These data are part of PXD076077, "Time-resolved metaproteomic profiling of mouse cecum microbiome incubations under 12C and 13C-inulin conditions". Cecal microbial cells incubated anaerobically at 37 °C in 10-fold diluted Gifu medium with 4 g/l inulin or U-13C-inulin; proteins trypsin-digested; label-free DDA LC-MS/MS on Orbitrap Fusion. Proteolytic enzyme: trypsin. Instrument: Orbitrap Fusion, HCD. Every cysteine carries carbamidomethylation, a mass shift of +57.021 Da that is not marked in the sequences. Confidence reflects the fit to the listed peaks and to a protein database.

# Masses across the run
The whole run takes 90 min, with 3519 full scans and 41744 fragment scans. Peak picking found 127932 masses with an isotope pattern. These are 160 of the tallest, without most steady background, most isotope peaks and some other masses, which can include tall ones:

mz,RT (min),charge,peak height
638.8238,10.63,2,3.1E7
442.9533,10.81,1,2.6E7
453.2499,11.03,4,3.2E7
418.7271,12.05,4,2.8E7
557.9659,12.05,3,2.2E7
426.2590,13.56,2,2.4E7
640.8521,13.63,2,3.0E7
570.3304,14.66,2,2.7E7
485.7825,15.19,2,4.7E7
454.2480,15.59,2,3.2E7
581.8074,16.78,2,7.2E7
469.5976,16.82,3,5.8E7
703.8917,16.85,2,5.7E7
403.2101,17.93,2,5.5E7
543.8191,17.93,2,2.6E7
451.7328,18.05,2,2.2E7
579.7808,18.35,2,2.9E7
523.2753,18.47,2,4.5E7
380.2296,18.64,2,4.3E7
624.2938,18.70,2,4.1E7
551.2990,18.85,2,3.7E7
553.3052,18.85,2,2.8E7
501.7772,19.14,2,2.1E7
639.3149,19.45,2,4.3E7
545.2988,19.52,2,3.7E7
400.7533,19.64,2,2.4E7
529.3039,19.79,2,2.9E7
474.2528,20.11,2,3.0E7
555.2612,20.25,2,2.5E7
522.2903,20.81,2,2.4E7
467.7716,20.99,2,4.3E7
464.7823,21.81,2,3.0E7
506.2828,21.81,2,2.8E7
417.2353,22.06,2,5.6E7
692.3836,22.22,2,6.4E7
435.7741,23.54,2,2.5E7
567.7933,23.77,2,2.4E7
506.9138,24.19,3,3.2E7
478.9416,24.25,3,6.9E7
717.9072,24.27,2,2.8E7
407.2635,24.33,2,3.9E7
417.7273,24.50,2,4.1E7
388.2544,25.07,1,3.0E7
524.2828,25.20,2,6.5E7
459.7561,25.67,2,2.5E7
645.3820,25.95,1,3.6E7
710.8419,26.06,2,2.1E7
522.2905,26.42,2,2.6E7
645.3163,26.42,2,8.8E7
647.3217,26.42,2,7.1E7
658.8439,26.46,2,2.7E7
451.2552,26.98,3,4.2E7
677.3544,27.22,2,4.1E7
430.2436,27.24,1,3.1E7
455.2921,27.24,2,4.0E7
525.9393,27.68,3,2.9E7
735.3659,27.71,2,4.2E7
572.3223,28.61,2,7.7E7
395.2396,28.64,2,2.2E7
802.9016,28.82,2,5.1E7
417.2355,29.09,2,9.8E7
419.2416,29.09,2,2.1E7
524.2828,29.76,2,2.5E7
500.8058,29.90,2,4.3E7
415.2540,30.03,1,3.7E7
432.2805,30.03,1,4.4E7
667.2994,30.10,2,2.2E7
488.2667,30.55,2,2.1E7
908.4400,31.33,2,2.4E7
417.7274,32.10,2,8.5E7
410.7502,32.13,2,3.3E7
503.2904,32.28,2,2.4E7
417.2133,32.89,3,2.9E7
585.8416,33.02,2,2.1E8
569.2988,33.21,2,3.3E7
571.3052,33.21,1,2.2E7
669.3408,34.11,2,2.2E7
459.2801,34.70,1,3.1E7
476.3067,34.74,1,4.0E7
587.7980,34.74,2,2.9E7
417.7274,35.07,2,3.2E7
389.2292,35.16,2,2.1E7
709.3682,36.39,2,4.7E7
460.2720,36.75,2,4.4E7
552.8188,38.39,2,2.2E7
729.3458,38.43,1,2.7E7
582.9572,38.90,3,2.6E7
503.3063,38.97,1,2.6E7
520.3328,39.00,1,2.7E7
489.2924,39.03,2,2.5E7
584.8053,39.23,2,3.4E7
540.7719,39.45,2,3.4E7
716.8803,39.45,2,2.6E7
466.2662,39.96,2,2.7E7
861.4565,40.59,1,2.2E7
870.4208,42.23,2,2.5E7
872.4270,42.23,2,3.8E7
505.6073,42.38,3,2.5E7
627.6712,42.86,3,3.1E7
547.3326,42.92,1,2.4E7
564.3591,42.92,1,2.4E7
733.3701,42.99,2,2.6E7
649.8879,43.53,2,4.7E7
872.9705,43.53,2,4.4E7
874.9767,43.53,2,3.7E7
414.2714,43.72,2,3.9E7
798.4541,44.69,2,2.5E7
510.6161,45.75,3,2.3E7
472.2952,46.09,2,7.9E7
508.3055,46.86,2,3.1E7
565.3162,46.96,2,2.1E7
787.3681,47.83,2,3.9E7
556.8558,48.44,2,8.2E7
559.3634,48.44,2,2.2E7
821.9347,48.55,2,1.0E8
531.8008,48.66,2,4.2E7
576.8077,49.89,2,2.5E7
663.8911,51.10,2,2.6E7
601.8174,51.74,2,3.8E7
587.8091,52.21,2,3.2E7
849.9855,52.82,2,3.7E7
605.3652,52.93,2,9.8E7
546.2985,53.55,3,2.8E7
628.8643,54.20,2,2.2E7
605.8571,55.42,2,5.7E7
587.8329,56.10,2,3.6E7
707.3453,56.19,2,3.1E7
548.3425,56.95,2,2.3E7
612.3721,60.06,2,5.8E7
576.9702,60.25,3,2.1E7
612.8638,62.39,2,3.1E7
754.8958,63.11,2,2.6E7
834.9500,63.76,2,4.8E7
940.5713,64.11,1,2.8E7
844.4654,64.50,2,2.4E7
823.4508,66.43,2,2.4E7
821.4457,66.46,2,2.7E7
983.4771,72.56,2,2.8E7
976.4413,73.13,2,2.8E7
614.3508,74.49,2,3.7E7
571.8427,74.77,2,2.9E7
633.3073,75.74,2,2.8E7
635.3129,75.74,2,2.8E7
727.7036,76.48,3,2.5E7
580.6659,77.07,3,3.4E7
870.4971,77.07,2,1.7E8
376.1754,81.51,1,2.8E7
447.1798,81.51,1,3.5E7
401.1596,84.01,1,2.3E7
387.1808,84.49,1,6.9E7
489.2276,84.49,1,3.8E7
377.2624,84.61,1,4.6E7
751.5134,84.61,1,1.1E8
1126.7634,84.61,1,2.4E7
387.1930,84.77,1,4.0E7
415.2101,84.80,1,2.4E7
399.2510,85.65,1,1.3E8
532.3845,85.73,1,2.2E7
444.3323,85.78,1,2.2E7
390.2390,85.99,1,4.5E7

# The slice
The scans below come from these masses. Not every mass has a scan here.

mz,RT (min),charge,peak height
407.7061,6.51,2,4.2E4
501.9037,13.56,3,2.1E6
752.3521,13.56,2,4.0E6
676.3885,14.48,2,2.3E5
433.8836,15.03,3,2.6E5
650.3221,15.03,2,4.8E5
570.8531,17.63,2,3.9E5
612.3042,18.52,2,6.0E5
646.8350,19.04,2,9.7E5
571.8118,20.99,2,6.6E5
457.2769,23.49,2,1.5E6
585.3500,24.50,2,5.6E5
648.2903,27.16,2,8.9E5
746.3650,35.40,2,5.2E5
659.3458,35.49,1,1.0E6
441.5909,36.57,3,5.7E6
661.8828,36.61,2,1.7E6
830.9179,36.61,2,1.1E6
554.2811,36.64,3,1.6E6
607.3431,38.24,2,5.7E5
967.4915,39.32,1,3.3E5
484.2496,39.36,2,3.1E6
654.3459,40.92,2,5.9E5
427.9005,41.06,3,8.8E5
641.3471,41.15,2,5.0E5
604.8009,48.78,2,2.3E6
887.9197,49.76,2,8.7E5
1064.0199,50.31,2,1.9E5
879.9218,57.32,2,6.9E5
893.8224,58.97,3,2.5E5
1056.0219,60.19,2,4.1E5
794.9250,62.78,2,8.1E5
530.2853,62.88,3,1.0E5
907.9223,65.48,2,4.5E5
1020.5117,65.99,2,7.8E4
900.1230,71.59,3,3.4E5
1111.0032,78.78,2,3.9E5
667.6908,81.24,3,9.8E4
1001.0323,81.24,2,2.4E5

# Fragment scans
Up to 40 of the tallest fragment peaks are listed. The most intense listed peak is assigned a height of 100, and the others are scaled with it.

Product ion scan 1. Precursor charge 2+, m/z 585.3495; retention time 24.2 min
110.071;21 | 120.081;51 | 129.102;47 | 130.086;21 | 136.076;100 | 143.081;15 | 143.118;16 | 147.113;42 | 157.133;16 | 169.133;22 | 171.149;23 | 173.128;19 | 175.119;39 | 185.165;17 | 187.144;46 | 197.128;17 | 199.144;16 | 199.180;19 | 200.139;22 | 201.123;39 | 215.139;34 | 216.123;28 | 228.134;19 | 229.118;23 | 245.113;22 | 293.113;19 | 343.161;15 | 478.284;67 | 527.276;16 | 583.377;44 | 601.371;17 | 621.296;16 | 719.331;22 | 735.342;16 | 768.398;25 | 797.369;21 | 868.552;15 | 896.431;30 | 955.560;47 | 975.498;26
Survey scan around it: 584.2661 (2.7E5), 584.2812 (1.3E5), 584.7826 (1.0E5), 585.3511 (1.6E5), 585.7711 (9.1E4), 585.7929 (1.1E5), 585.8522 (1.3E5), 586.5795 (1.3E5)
Marked peaks: y1 (147.11) | y5 (601.37) | y8 (955.56) | y8++ (478.28) | b2 (215.14) | y1-H2O (129.10) | y1-NH3 (130.09) | b2-H2O (197.13) | a2 (187.14) | imm(F) (120.08)
Likeliest peptide: ITPEKPLPFK, probability 90%

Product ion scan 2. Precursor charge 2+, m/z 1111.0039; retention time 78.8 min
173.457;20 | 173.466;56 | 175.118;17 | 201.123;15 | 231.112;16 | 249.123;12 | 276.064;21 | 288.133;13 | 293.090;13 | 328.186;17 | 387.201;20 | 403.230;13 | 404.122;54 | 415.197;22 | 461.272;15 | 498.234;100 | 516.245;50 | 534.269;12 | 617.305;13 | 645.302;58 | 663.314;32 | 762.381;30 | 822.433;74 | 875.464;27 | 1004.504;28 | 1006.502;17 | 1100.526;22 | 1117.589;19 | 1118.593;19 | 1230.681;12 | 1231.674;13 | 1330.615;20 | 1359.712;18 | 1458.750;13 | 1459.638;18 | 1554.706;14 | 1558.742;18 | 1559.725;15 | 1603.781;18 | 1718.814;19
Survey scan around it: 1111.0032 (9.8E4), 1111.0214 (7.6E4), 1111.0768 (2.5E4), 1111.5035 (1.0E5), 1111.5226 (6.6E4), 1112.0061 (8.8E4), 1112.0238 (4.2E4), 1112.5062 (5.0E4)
Marked peaks: y1 (175.12) | y3 (403.23) | y13 (1603.78) | y14 (1718.81) | b2 (276.06) | b3 (404.12)
Likeliest peptide: CDQVDDP(ox)ELLELVEM(ox)EVR, probability 35%

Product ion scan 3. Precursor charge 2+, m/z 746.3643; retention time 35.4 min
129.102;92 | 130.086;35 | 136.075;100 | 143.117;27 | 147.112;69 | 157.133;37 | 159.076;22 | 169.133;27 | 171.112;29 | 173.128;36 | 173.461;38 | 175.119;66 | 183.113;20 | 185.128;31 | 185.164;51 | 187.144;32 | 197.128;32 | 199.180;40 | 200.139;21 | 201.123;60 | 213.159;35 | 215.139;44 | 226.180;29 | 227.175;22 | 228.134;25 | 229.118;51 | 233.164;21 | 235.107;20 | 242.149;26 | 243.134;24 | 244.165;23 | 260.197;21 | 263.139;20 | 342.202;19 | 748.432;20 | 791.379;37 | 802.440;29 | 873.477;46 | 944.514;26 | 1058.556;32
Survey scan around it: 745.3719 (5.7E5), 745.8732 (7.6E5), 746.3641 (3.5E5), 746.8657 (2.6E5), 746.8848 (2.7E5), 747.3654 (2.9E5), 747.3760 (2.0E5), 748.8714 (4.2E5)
Marked peaks: y1 (175.12) | y7 (802.44) | y8 (873.48) | y9 (944.51) | y10 (1058.56) | b2 (159.08)
Likeliest peptide: ASSGMNAAESIVQAR, probability 90%

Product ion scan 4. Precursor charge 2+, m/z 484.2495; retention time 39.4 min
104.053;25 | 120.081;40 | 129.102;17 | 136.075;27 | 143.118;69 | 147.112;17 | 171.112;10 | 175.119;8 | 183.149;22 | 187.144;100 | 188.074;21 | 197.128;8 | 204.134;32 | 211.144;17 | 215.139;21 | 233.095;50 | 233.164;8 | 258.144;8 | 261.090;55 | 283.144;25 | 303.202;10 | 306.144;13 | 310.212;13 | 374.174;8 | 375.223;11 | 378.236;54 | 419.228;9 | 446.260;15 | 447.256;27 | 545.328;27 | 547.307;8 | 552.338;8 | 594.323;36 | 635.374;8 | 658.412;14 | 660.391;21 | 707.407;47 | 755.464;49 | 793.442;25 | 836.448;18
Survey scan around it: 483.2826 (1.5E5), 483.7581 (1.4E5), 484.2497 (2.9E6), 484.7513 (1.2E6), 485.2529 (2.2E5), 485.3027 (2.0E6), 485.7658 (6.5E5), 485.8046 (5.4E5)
Marked peaks: y1 (147.11) | y2 (204.13) | y3 (303.20) | y5 (447.26) | y6 (594.32) | y7 (707.41) | y8 (836.45) | b2 (261.09) | b3 (374.17) | y1-H2O (129.10) | a2 (233.10) | imm(M) (104.05) | imm(F) (120.08)
Likeliest peptide: MELFGSVGK, probability 99%

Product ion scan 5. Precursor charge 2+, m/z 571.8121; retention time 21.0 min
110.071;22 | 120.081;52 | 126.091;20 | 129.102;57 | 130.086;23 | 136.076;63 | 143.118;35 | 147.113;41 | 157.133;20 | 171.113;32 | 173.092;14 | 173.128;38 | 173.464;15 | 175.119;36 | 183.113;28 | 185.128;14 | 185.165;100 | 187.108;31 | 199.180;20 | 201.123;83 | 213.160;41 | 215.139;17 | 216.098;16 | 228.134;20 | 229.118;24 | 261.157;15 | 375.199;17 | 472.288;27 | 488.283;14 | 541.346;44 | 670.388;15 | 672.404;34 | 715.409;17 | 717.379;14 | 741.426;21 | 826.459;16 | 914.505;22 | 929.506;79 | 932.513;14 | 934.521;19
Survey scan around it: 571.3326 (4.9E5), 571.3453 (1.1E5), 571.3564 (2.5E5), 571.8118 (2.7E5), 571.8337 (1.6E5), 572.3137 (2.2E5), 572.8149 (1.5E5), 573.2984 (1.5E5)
Marked peaks: y1 (147.11) | y2 (261.16) | y3 (375.20) | y4 (488.28) | y6 (715.41) | y8 (914.51) | b2 (229.12) | y1-H2O (129.10) | y1-NH3 (130.09) | a2 (201.12)
Likeliest peptide: EVAQNLLNNK, probability 99%

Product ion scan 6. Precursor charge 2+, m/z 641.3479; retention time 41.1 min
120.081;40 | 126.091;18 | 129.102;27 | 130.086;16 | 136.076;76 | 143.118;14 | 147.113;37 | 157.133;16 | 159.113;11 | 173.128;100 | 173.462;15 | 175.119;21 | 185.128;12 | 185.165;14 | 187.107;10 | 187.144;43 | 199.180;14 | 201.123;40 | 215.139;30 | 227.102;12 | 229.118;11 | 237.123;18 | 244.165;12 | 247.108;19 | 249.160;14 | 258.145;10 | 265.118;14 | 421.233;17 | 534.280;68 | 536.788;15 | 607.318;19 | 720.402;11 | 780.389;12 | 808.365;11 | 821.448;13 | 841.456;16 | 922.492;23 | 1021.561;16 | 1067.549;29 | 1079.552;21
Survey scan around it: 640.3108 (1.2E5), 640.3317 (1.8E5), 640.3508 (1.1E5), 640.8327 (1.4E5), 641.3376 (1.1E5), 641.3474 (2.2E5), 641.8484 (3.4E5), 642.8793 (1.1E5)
Marked peaks: y1 (147.11) | y7 (841.46) | y7++ (421.23) | y9 (1067.55) | y9++ (534.28) | b2 (215.14) | y1-H2O (129.10) | y1-NH3 (130.09) | a2 (187.14)
Likeliest peptide: LTPEHLAEMIK, probability 90%

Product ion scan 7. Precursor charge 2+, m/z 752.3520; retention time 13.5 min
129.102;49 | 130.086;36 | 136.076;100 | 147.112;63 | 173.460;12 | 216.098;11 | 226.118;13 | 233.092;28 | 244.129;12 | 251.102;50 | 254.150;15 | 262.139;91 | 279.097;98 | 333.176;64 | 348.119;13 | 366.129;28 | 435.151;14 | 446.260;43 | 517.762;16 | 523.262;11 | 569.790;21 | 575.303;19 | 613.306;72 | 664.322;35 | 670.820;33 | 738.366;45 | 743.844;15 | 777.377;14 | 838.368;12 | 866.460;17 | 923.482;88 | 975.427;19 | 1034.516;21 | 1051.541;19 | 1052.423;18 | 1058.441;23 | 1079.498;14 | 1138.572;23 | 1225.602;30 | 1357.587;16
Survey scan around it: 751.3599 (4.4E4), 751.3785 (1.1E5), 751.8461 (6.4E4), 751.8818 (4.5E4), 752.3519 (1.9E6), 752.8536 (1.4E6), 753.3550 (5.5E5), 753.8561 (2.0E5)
Marked peaks: y1 (147.11) | y2 (262.14) | y3 (333.18) | y4 (446.26) | y5 (575.30) | y6 (738.37) | y7 (866.46) | y8 (923.48) | y9 (1051.54) | y10 (1138.57) | y10++ (569.79) | y11 (1225.60) | y11++ (613.31) | y12++ (670.82) | b2 (279.10) | b3 (366.13) | b9 (1058.44) | b12 (1357.59) | y1-H2O (129.10) | y1-NH3 (130.09) | y2-H2O (244.13) | y9-NH3 (1034.52) | y9-NH3++ (517.76) | b3-H2O (348.12) | b4-H2O (435.15) | a2 (251.10) | precursor-NH3++ (743.84) | internal SQ (216.10) | imm(Y) (136.08)
Likeliest peptide: YDSSQGKYELADK, probability 99%

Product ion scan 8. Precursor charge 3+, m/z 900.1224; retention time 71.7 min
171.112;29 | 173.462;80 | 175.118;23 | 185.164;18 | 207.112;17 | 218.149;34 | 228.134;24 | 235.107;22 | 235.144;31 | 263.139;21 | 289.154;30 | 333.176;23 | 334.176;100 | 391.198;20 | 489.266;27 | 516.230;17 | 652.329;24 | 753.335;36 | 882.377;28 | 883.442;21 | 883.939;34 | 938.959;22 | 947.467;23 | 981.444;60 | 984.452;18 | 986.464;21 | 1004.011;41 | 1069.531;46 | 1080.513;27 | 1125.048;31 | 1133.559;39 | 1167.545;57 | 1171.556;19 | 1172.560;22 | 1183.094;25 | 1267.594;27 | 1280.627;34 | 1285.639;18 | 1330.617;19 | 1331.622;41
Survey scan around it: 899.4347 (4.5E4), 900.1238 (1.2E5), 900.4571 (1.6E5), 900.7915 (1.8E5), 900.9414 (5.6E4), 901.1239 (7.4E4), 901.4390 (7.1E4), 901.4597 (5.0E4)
Marked peaks: y2 (218.15) | y3 (333.18) | y5 (489.27) | y6 (652.33) | y11 (1267.59) | y16++ (883.44) | y17++ (947.47) | y18++ (1004.01) | y19++ (1069.53) | y20++ (1133.56) | y21++ (1183.09) | b2 (171.11) | b3 (334.18) | y17-NH3++ (938.96) | b16-H2O++ (883.94) | b20-H2O++ (1125.05) | internal AY-CO (207.11) | internal VQ (228.13) | internal AY (235.11) | internal YV-CO (235.14) | internal YV (263.14) | internal YVQ (391.20)
Likeliest peptide: VAYVQMLQSQGLLHDTYVYGVDAK, probability 99%

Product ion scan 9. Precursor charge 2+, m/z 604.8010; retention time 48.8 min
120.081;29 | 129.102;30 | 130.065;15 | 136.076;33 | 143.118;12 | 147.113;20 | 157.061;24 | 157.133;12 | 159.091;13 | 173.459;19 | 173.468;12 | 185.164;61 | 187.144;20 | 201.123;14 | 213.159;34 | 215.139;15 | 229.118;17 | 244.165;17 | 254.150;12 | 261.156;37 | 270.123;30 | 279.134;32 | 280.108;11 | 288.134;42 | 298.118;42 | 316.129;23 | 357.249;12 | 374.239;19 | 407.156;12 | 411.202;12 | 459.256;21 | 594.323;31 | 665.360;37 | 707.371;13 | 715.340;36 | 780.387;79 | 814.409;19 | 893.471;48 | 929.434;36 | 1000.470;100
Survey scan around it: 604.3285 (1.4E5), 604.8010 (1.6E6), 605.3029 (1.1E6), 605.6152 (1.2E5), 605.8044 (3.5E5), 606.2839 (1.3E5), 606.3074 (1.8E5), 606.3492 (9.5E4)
Marked peaks: y1 (147.11) | y2 (261.16) | y3 (374.24) | y5 (594.32) | y6 (665.36) | y7 (780.39) | y8 (893.47) | b2 (316.13) | y1-H2O (129.10) | b2-H2O (298.12) | b3-H2O (411.20) | a2 (288.13) | internal DAGY (407.16) | imm(Y) (136.08) | imm(W) (159.09)
Likeliest peptide: EWLDAGYLNK, probability 99%

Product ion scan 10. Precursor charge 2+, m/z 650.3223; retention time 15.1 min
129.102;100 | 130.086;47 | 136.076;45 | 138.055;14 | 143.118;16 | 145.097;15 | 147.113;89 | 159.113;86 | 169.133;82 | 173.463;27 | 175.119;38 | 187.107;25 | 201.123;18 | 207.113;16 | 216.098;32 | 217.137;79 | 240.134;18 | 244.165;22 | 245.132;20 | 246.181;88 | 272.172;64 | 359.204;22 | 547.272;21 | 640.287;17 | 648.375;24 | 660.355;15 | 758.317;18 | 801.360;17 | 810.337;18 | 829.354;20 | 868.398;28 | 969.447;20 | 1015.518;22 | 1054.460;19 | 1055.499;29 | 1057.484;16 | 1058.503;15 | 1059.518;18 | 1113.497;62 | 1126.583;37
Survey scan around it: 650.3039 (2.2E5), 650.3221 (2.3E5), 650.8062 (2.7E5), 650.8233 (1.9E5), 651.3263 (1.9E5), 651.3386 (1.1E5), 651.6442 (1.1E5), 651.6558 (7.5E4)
Marked peaks: y1 (147.11) | y2 (246.18) | y5 (547.27) | y6 (660.36) | b2 (245.13) | b6 (640.29) | b10 (1054.46) | y1-H2O (129.10) | y1-NH3 (130.09) | a2 (217.14)
Likeliest peptide: LMSNGHIADDVK, probability 90%

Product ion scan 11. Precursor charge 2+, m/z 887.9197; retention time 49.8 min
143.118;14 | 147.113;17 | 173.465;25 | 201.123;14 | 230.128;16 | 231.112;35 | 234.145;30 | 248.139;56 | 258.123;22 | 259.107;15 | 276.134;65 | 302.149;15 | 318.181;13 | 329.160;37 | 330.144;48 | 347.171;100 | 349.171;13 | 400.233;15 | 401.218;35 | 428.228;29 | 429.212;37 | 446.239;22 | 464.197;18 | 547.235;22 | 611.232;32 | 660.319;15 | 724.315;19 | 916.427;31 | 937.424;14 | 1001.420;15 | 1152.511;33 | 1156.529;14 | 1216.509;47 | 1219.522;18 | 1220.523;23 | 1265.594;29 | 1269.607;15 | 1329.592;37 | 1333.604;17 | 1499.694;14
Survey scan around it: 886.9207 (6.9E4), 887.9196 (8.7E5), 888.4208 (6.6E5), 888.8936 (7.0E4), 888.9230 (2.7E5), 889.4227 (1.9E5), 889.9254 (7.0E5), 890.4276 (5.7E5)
Marked peaks: y1 (147.11) | y2 (234.15) | y3 (349.17) | y4 (464.20) | y5 (611.23) | y6 (724.32) | y8 (1001.42) | y10 (1216.51) | y11 (1329.59) | y13 (1499.69) | b2 (276.13) | b3 (347.17) | b4 (446.24) | y5-CH4SO (547.24) | y6-CH4SO (660.32) | y8-CH4SO (937.42) | y10-CH4SO (1152.51) | y11-CH4SO (1265.59) | b2-H2O (258.12) | b2-NH3 (259.11) | b3-H2O (329.16) | b3-NH3 (330.14) | b4-H2O (428.23) | b4-NH3 (429.21) | a2 (248.14) | internal LS (201.12) | internal FAV (318.18)
Likeliest peptide: QFAVLSQNYIM(ox)DDSK, probability 99%

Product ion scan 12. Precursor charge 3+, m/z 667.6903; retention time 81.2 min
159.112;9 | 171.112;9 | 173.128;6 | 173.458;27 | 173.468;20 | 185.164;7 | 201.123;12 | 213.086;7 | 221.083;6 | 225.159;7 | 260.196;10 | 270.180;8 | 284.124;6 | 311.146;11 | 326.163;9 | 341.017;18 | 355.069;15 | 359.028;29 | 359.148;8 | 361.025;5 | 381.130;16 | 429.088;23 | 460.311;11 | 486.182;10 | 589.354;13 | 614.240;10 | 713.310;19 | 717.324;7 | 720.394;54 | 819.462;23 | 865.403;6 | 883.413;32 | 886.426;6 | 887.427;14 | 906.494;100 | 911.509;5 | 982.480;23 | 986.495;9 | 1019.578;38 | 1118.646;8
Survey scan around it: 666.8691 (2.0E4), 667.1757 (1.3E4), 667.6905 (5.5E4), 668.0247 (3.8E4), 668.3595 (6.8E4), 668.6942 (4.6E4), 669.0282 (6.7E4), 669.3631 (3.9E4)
Marked peaks: y2 (260.20) | y4 (460.31) | y5 (589.35) | y6 (720.39) | y7 (819.46) | y8 (906.49) | y9 (1019.58) | y10 (1118.65) | b2 (171.11) | b3 (270.18) | b9 (883.41) | b10 (982.48) | b9-H2O (865.40) | internal IS-CO (173.13) | internal IS (201.12) | internal PD (213.09) | internal PDA (284.12) | internal PDASD (486.18) | internal PDASDQ (614.24)
Likeliest peptide: LGVPDASDQVISVMESLIK, probability 99%

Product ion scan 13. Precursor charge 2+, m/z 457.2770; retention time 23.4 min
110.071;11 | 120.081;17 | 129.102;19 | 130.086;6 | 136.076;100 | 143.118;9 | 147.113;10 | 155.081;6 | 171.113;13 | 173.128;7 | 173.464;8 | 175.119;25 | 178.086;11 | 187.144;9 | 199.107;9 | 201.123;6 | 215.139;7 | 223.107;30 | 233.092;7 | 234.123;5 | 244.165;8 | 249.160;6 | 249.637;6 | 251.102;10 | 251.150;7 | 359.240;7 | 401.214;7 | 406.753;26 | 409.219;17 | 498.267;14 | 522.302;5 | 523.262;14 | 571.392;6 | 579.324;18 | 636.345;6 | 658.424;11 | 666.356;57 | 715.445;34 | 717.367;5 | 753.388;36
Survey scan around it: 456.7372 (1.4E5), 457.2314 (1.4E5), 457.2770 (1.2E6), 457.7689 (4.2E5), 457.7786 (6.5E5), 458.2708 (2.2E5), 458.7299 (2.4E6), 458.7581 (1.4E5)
Marked peaks: y1 (175.12) | y3 (359.24) | y5 (571.39) | y6 (658.42) | y7 (715.45) | y8++ (406.75) | b2 (199.11) | a2 (171.11)
Likeliest peptide: TPGSIVAIR, probability 99%

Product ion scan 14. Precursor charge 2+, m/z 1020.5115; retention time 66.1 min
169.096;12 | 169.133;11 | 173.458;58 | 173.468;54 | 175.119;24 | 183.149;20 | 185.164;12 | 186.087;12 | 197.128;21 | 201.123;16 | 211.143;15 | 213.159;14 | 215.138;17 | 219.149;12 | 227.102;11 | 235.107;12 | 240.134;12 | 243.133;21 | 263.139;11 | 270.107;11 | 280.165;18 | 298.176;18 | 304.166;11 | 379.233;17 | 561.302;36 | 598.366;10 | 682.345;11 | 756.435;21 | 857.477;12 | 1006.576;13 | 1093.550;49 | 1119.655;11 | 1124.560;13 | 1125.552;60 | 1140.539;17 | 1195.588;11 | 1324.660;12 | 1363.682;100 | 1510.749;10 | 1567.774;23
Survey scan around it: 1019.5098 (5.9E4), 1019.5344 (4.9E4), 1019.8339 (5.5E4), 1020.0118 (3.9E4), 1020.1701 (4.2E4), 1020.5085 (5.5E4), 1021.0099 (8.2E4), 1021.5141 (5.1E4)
Marked peaks: none
Likeliest peptide: no reliable match

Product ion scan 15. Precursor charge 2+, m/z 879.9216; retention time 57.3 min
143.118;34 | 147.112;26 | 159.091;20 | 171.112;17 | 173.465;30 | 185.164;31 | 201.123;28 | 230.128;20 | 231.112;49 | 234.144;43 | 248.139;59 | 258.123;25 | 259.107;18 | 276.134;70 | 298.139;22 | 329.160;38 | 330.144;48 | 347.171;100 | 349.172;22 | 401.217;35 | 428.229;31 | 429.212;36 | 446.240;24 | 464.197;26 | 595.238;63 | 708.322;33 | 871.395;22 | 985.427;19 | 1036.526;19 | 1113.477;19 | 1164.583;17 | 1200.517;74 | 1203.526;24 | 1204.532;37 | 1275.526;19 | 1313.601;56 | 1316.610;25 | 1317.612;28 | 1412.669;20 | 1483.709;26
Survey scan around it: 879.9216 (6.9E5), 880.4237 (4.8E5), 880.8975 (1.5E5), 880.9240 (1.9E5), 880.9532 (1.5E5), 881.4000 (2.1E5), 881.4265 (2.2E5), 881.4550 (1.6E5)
Relative to scan 11, the neutral mass is about 16.00 Da lighter. Shared peaks include scan 11's b2, b3, b4, y1, y2, y3 and y4. Shifted by that mass: that scan's y5 to 595.24, y6 to 708.32, y8 to 985.43, y10 to 1200.52, y11 to 1313.60.
Marked peaks: y1 (147.11) | y2 (234.14) | y3 (349.17) | y4 (464.20) | y5 (595.24) | y6 (708.32) | y8 (985.43) | y9 (1113.48) | y10 (1200.52) | y11 (1313.60) | y12 (1412.67) | y13 (1483.71) | b2 (276.13) | b3 (347.17) | b4 (446.24) | b2-H2O (258.12) | b2-NH3 (259.11) | b3-H2O (329.16) | b3-NH3 (330.14) | b4-H2O (428.23) | b4-NH3 (429.21) | a2 (248.14) | internal AV-CO (143.12) | internal AV (171.11) | internal LS (201.12)
Likeliest peptide: QFAVLSQNYIMDDSK, probability 99%

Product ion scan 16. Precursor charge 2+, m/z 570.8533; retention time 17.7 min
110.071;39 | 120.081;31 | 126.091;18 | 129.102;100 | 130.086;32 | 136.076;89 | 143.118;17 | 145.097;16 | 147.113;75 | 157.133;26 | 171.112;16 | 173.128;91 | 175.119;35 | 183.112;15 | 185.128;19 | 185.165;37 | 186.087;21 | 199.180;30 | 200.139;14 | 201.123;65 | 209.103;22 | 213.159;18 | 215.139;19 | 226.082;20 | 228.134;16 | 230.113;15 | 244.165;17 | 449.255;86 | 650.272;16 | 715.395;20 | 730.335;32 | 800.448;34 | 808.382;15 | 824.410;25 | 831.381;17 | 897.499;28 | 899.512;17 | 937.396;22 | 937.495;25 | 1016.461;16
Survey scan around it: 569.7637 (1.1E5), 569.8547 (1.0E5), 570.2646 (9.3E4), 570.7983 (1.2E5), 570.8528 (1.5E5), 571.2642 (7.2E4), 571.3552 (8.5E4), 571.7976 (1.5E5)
Marked peaks: none
Likeliest peptide: no confident match

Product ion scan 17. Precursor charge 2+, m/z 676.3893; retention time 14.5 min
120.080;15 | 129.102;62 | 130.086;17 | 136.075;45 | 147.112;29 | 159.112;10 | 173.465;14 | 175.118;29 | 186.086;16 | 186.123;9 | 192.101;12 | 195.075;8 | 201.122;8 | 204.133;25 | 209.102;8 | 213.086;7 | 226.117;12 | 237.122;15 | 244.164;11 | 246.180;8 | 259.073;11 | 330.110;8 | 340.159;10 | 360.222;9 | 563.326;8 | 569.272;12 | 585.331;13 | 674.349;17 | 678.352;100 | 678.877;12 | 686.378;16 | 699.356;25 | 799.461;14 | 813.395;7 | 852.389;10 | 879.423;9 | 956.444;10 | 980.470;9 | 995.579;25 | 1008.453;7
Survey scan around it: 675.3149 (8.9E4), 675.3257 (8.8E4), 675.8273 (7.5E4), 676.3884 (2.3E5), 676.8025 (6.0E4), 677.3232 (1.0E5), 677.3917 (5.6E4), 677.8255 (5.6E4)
Marked peaks: y1 (147.11) | y2 (204.13) | y4 (360.22) | y7 (585.33) | y8 (686.38) | y9 (799.46) | y11 (995.58) | y1-H2O (129.10) | y1-NH3 (130.09) | y2-H2O (186.12) | b2-NH3 (226.12) | b3-NH3 (340.16)
Likeliest peptide: KNNPVLTGPAGVGK, probability 99%

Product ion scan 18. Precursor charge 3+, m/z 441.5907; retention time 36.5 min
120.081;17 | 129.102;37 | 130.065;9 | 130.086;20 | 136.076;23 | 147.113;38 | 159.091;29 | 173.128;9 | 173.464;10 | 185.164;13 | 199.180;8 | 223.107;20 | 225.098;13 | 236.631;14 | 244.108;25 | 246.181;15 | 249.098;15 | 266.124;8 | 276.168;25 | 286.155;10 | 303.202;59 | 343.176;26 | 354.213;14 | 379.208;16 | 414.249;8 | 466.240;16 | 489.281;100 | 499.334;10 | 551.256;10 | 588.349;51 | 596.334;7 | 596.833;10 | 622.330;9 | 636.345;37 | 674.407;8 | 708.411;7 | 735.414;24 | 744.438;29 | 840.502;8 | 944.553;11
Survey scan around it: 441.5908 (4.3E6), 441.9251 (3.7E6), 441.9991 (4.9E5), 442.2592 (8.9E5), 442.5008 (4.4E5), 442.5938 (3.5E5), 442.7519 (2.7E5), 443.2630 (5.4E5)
Marked peaks: y1 (147.11) | y2 (246.18) | y3 (303.20) | y4 (489.28) | y5 (588.35) | y7 (744.44) | y9 (944.55) | b3 (379.21) | b4 (466.24) | b6 (636.35) | b7 (735.41) | y1-H2O (129.10) | y1-NH3 (130.09) | y4-NH3++ (236.63) | y8-NH3 (840.50) | y11-H2O++ (596.33) | internal HS (225.10) | internal WG (244.11) | internal QH (266.12) | internal VW (286.16) | internal VWG (343.18) | imm(W) (159.09) | y11-H2O++ M+1 (596.83)
Likeliest peptide: IQHSLGVVWGVK, probability 99%

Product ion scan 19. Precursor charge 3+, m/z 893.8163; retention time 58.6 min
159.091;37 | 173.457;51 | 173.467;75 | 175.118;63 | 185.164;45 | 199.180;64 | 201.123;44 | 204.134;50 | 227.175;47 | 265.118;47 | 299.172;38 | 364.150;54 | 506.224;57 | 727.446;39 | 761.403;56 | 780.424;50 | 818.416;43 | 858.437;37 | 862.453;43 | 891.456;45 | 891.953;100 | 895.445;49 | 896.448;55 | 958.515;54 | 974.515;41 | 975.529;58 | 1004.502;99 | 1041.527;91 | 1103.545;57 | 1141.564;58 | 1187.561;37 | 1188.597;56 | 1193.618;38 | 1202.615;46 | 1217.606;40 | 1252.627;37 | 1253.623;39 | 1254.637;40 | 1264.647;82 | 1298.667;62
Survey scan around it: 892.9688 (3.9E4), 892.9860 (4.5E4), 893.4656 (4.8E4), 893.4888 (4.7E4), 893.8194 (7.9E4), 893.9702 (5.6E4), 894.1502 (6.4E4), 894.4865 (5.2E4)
Marked peaks: y9 (1103.55) | y10 (1202.62) | y19++ (1041.53) | y11-NH3 (1298.67) | y15-H2O++ (862.45) | b16-NH3++ (780.42)
Likeliest peptide: KVVISAPAGN(deam)DLPTIVFNTNHETLK, probability 50%

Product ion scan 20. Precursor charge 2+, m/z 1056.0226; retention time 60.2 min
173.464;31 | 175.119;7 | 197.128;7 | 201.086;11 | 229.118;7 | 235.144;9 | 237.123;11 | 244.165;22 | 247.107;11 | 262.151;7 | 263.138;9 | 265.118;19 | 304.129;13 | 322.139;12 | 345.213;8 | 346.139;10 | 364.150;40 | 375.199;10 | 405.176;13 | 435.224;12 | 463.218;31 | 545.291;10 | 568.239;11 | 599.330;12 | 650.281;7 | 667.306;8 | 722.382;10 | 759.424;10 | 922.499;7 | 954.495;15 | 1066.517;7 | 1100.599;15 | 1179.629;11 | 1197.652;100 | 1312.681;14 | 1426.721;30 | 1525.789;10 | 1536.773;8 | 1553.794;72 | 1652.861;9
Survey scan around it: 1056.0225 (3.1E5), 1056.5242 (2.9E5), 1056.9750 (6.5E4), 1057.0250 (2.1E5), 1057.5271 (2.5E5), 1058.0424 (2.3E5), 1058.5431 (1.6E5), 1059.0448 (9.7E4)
Marked peaks: y2 (244.17) | y3 (345.21) | y5 (545.29) | y7 (759.42) | y10 (1100.60) | y11 (1197.65) | y11++ (599.33) | y12 (1312.68) | y13 (1426.72) | y14 (1525.79) | b2 (265.12) | b2-H2O (247.11) | b5-H2O (568.24) | b6-H2O (667.31) | a2 (237.12) | internal AE (201.09) | internal TYG-H2O (304.13) | internal TYG (322.14)
Likeliest peptide: YTYGTVNDPPLMTIAETPK, probability 95%

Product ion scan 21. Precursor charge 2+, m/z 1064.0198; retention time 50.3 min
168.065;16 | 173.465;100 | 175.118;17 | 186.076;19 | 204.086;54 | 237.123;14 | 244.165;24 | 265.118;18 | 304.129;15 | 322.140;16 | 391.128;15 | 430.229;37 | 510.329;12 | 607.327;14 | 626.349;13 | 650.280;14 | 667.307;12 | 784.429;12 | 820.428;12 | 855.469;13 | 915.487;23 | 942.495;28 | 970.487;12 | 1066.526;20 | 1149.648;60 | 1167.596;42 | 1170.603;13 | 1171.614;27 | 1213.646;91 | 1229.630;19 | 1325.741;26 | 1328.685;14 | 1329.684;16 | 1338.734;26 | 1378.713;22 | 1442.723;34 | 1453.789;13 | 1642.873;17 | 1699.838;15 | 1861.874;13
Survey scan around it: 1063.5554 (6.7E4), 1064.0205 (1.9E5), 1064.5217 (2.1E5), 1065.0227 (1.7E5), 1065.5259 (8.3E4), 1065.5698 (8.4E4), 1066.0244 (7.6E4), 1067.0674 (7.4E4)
Against scan 20, this peptide measures about 15.99 Da heavier. Shared peaks include scan 20's b2 and y2. Moved by the same mass, divided by the ion's charge: that scan's y11 to 1213.65, y11++ to 607.33, y12 to 1328.69, y13 to 1442.72.
Marked peaks: y2 (244.17) | y11 (1213.65) | y11++ (607.33) | y12 (1328.69) | y13 (1442.72) | b2 (265.12) | y11-CH4SO (1149.65) | y13-CH4SO (1378.71) | b6-H2O (667.31) | a2 (237.12) | internal TYG-H2O (304.13) | internal TYG (322.14) | y12 M+1 (1329.68)
Likeliest peptide: YTYGTVNDPPLM(ox)TIAETPK, probability 90%

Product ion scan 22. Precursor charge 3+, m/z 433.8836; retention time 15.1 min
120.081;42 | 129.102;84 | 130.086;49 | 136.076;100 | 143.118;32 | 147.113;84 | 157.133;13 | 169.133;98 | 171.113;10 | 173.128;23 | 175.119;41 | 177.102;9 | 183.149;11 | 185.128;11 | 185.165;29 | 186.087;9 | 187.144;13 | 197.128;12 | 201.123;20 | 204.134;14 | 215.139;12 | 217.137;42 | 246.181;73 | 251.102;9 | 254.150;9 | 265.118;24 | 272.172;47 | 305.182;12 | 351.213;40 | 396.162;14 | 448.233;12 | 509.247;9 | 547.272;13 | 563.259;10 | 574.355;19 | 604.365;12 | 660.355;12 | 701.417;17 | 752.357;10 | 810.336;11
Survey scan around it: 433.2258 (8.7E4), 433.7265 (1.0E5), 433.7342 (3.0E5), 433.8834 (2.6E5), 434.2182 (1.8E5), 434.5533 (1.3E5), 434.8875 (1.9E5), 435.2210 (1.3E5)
The same neutral mass as scan 10, at another charge and at about the same time. The peaks in common include that scan's y1, y2, y5 and y6.
Marked peaks: y1 (147.11) | y2 (246.18) | y5 (547.27) | y6 (660.36) | y1-H2O (129.10) | y1-NH3 (130.09) | a2 (217.14) | internal SNGH (396.16)
Likeliest peptide: LMSNGHIADDVK, probability 90%

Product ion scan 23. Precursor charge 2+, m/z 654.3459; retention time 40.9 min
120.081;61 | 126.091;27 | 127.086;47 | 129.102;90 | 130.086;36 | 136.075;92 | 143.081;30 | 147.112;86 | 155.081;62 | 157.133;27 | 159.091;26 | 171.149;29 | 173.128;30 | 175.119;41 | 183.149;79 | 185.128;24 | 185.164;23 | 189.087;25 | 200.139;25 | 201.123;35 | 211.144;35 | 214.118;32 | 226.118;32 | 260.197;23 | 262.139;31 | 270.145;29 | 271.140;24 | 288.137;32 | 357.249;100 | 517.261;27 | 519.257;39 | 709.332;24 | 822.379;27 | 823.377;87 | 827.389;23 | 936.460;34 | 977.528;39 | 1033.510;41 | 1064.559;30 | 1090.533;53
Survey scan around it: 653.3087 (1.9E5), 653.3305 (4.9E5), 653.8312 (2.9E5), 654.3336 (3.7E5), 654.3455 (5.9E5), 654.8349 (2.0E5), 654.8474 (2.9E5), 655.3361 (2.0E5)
Marked peaks: y1 (147.11) | y2 (260.20) | y3 (357.25) | y9 (977.53) | y10 (1064.56) | b2 (143.08) | y1-H2O (129.10) | y1-NH3 (130.09) | b3-H2O (226.12) | imm(F) (120.08)
Likeliest peptide: AATSGSESFLPLK, probability 99%

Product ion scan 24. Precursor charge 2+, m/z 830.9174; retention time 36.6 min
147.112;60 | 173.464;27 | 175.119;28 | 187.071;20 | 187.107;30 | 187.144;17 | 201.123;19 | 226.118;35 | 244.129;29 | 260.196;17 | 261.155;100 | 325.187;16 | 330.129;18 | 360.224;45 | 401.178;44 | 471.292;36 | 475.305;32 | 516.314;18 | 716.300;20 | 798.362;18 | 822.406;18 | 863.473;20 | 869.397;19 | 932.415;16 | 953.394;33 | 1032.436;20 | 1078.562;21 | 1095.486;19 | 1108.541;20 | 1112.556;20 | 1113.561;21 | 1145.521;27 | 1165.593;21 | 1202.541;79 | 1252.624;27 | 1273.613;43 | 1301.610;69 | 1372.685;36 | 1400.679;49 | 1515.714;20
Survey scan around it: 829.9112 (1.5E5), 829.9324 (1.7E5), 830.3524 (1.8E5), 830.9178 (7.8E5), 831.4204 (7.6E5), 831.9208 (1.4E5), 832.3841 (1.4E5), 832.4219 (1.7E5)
Marked peaks: y1 (147.11) | y2 (261.16) | y3 (360.22) | y5 (516.31) | b3 (401.18) | b5 (716.30) | b8 (1032.44) | b9 (1145.52) | b10 (1202.54) | b11 (1301.61) | b12 (1400.68) | y2-NH3 (244.13) | a11 (1273.61) | a12 (1372.69) | precursor-NH3++ (822.41)
Likeliest peptide: REDWEQSTLGVVNK, probability 99%

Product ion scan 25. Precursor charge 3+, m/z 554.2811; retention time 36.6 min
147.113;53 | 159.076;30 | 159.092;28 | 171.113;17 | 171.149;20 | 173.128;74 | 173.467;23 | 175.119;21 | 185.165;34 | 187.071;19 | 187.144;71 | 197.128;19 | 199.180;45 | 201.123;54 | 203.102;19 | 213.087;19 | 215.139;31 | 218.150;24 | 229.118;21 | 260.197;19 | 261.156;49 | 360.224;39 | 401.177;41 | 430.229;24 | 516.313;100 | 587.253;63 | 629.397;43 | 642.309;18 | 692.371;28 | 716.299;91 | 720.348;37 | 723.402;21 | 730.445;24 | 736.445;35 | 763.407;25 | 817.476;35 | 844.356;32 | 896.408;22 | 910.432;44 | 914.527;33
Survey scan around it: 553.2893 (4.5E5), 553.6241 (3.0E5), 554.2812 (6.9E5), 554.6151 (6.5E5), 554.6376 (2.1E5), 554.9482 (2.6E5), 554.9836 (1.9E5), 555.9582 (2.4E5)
The same neutral mass as scan 24, at another charge and at about the same time. Shared peaks include that scan's b3, b5, y1, y2, y3 and y5.
Marked peaks: y1 (147.11) | y2 (261.16) | y3 (360.22) | y5 (516.31) | y6 (629.40) | y7 (730.45) | y8 (817.48) | b3 (401.18) | b4 (587.25) | b5 (716.30) | b6 (844.36) | b11-H2O++ (642.31) | internal LG (171.11) | internal TL-CO (187.14) | internal TL-H2O (197.13) | internal TL (215.14) | internal QSTL (430.23) | imm(W) (159.09)
Likeliest peptide: REDWEQSTLGVVNK, probability 99%

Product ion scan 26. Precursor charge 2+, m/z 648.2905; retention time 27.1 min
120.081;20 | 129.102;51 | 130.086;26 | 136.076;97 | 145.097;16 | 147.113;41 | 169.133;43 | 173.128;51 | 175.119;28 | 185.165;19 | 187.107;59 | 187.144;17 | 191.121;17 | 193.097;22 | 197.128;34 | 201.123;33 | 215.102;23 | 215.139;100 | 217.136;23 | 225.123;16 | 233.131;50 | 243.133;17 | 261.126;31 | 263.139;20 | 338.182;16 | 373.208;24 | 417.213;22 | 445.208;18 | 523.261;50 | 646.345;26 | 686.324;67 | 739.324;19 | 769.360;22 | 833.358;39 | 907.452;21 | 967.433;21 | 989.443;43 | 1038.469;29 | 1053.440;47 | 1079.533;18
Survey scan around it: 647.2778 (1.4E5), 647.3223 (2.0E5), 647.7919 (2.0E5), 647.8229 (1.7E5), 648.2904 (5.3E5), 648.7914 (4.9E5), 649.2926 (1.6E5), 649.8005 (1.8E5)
Marked peaks: y1 (175.12) | y2 (338.18) | y4 (523.26) | y5 (686.32) | y6 (833.36) | y8 (1053.44) | b2 (243.13) | y6-CH4SO (769.36) | y8-CH4SO (989.44) | b2-H2O (225.12) | b4-H2O (445.21) | a2 (215.14) | imm(Y) (136.08)
Likeliest peptide: EIGYM(ox)YGQYR, probability 99%

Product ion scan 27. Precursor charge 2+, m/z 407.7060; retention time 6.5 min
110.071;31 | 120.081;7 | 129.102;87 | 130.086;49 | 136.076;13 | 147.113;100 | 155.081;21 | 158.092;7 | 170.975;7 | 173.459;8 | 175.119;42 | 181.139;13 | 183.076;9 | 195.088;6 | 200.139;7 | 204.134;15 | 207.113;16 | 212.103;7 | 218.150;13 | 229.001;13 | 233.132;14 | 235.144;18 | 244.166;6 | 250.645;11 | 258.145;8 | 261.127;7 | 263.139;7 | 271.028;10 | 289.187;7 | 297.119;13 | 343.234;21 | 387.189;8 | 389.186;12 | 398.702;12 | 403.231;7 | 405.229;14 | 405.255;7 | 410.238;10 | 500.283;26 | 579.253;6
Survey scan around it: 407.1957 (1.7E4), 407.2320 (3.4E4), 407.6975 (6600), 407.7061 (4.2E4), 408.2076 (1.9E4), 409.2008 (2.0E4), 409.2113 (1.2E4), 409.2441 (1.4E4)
Marked peaks: y1 (147.11) | y2 (218.15) | y3 (289.19) | y4 (403.23) | y5 (500.28) | y5++ (250.65) | y1-H2O (129.10) | y1-NH3 (130.09) | y2-H2O (200.14) | b2-NH3 (183.08) | b3-H2O (297.12) | b6-H2O (579.25) | precursor-H2O++ (398.70)
Likeliest peptide: QADPNAAK, probability 95%

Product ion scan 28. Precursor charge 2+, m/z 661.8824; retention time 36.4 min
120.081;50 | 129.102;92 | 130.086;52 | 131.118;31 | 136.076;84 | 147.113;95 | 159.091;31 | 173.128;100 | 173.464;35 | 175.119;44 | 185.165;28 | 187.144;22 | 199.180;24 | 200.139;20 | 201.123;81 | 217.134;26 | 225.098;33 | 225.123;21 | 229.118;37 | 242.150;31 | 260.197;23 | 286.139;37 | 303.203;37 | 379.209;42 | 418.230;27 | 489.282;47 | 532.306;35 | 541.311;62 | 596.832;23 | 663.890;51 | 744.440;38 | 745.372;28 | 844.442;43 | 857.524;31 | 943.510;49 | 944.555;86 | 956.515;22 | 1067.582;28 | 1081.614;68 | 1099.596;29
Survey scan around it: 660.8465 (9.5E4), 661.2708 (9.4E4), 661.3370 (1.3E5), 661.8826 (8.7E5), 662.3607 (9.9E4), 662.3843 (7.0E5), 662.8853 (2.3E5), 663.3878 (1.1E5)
The same neutral mass as scan 18, at another charge and at about the same time. The peaks in common include that scan's b3, y1, y3, y4, y7 and y9.
Marked peaks: y1 (147.11) | y3 (303.20) | y4 (489.28) | y7 (744.44) | y8 (857.52) | y9 (944.56) | y10 (1081.61) | y10++ (541.31) | b2 (242.15) | b3 (379.21) | y1-H2O (129.10) | y1-NH3 (130.09) | y10-H2O++ (532.31) | y11-NH3++ (596.83) | b2-NH3 (225.12) | internal SL-CO (173.13) | internal SL (201.12) | internal HS (225.10) | imm(W) (159.09)
Likeliest peptide: IQHSLGVVWGVK, probability 99%

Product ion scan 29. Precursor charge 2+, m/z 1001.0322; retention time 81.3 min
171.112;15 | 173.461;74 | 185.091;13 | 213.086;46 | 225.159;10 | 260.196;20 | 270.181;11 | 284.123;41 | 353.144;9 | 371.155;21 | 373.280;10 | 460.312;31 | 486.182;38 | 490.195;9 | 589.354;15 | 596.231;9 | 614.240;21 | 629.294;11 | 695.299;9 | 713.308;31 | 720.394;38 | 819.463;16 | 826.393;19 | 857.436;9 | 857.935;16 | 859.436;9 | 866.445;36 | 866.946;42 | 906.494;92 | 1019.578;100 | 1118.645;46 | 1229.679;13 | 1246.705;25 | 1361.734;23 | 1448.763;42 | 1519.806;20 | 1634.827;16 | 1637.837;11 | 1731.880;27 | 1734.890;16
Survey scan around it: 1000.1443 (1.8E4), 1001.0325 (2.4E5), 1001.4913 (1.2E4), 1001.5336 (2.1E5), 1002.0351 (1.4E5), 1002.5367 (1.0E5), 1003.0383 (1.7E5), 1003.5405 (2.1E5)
Same neutral mass as scan 12, in a different charge state and at about the same time. The peaks in common include scan 12's y2, y4, y5, y6, y7, y8, y9 and y10.
Marked peaks: y2 (260.20) | y3 (373.28) | y4 (460.31) | y5 (589.35) | y6 (720.39) | y7 (819.46) | y8 (906.49) | y9 (1019.58) | y10 (1118.65) | y11 (1246.71) | y12 (1361.73) | y13 (1448.76) | y14 (1519.81) | y15 (1634.83) | y16 (1731.88) | y16++ (866.45) | b2 (171.11) | b3 (270.18) | y11-NH3 (1229.68) | y16-H2O++ (857.44) | y16-NH3++ (857.94) | internal PD-CO (185.09) | internal PD (213.09) | internal PDA (284.12) | internal PDAS (371.16) | internal PDASD (486.18) | internal PDASDQ (614.24) | y16++ M+1 (866.95)
Likeliest peptide: LGVPDASDQVISVMESLIK, probability 99%

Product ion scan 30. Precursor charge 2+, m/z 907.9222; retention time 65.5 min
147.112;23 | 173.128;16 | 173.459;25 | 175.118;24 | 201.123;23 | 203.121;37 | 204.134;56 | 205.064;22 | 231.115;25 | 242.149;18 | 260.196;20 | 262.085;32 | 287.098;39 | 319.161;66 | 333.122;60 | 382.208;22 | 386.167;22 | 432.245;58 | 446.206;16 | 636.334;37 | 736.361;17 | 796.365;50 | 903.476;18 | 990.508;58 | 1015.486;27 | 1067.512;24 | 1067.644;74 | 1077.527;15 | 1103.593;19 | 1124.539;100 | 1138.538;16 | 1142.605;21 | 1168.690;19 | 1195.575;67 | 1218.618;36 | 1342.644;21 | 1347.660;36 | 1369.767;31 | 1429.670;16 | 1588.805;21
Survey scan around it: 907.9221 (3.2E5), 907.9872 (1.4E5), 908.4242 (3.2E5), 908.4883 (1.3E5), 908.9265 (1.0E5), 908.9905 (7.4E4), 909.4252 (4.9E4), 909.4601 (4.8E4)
Marked peaks: y9 (1067.51) | y10 (1138.54) | y11 (1195.58) | y12 (1342.64) | y13 (1429.67) | b5 (386.17)
Likeliest peptide: VGGGDSFGAGLIYSCLQN, probability 65%

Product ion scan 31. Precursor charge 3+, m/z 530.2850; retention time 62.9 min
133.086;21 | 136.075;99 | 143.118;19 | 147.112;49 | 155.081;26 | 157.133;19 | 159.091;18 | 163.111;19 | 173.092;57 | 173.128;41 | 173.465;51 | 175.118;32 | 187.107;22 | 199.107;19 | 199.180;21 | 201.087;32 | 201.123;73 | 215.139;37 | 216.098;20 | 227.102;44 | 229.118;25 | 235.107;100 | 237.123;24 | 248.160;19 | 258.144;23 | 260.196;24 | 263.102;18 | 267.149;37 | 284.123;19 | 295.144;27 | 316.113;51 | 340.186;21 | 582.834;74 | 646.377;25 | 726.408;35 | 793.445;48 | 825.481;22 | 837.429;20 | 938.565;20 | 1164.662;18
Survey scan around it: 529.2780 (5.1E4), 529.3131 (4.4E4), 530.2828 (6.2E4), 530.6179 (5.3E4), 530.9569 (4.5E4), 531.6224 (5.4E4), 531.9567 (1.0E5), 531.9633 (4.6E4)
Marked peaks: y1 (147.11) | y2 (248.16) | y6 (646.38) | b2 (173.09) | b2-H2O (155.08) | b3-H2O (284.12)
Likeliest peptide: ATEVNISDLDAVITK, probability 90%

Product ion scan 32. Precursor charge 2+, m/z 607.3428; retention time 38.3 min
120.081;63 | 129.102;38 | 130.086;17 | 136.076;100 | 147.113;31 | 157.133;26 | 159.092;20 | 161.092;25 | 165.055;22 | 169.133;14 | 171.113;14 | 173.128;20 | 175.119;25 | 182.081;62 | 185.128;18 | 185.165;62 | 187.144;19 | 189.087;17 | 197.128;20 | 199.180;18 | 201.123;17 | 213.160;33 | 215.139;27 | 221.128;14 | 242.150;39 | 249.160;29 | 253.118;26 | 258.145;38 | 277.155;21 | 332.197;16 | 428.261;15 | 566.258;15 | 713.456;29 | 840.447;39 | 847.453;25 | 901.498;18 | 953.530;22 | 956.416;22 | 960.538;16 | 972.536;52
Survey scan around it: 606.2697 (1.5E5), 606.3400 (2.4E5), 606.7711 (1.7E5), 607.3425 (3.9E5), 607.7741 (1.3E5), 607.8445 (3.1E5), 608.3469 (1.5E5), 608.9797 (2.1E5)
Marked peaks: y1 (147.11) | y7 (840.45) | y8 (953.53) | b3 (258.15) | y1-H2O (129.10) | y1-NH3 (130.09) | imm(Y) (136.08)
Likeliest peptide: SGIISYTLTQK with an M+3 precursor, probability 75%

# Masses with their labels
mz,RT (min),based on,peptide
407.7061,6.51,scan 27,QADPNAAK
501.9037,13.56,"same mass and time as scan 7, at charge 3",YDSSQGKYELADK
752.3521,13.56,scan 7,YDSSQGKYELADK
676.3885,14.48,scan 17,KNNPVLTGPAGVGK
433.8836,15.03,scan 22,LMSNGHIADDVK
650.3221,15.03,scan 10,LMSNGHIADDVK
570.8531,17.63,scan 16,unknown
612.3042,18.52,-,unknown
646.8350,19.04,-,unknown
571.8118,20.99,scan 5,EVAQNLLNNK
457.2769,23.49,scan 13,TPGSIVAIR
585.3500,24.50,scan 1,ITPEKPLPFK
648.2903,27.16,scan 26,EIGYM(ox)YGQYR
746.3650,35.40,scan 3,ASSGMNAAESIVQAR
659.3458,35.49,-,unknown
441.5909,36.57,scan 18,IQHSLGVVWGVK
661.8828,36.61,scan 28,IQHSLGVVWGVK
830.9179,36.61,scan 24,REDWEQSTLGVVNK
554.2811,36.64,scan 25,REDWEQSTLGVVNK
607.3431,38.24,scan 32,SGIISYTLTQK with an M+3 precursor (uncertain)
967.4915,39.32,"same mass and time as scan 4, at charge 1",MELFGSVGK
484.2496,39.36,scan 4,MELFGSVGK
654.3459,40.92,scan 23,AATSGSESFLPLK
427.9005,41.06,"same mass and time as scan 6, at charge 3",LTPEHLAEMIK
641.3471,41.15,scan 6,LTPEHLAEMIK
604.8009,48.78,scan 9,EWLDAGYLNK
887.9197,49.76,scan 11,QFAVLSQNYIM(ox)DDSK
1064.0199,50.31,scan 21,YTYGTVNDPPLM(ox)TIAETPK
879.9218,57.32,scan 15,QFAVLSQNYIMDDSK
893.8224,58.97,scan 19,KVVISAPAGN(deam)DLPTIVFNTNHETLK (uncertain)
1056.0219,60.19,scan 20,YTYGTVNDPPLMTIAETPK
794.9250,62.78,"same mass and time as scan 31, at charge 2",ATEVNISDLDAVITK
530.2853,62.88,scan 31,ATEVNISDLDAVITK
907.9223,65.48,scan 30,VGGGDSFGAGLIYSCLQN (uncertain)
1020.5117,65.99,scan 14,unknown
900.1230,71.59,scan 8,VAYVQMLQSQGLLHDTYVYGVDAK
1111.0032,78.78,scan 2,CDQVDDP(ox)ELLELVEM(ox)EVR (only a guess)
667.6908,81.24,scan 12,LGVPDASDQVISVMESLIK
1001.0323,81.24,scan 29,LGVPDASDQVISVMESLIK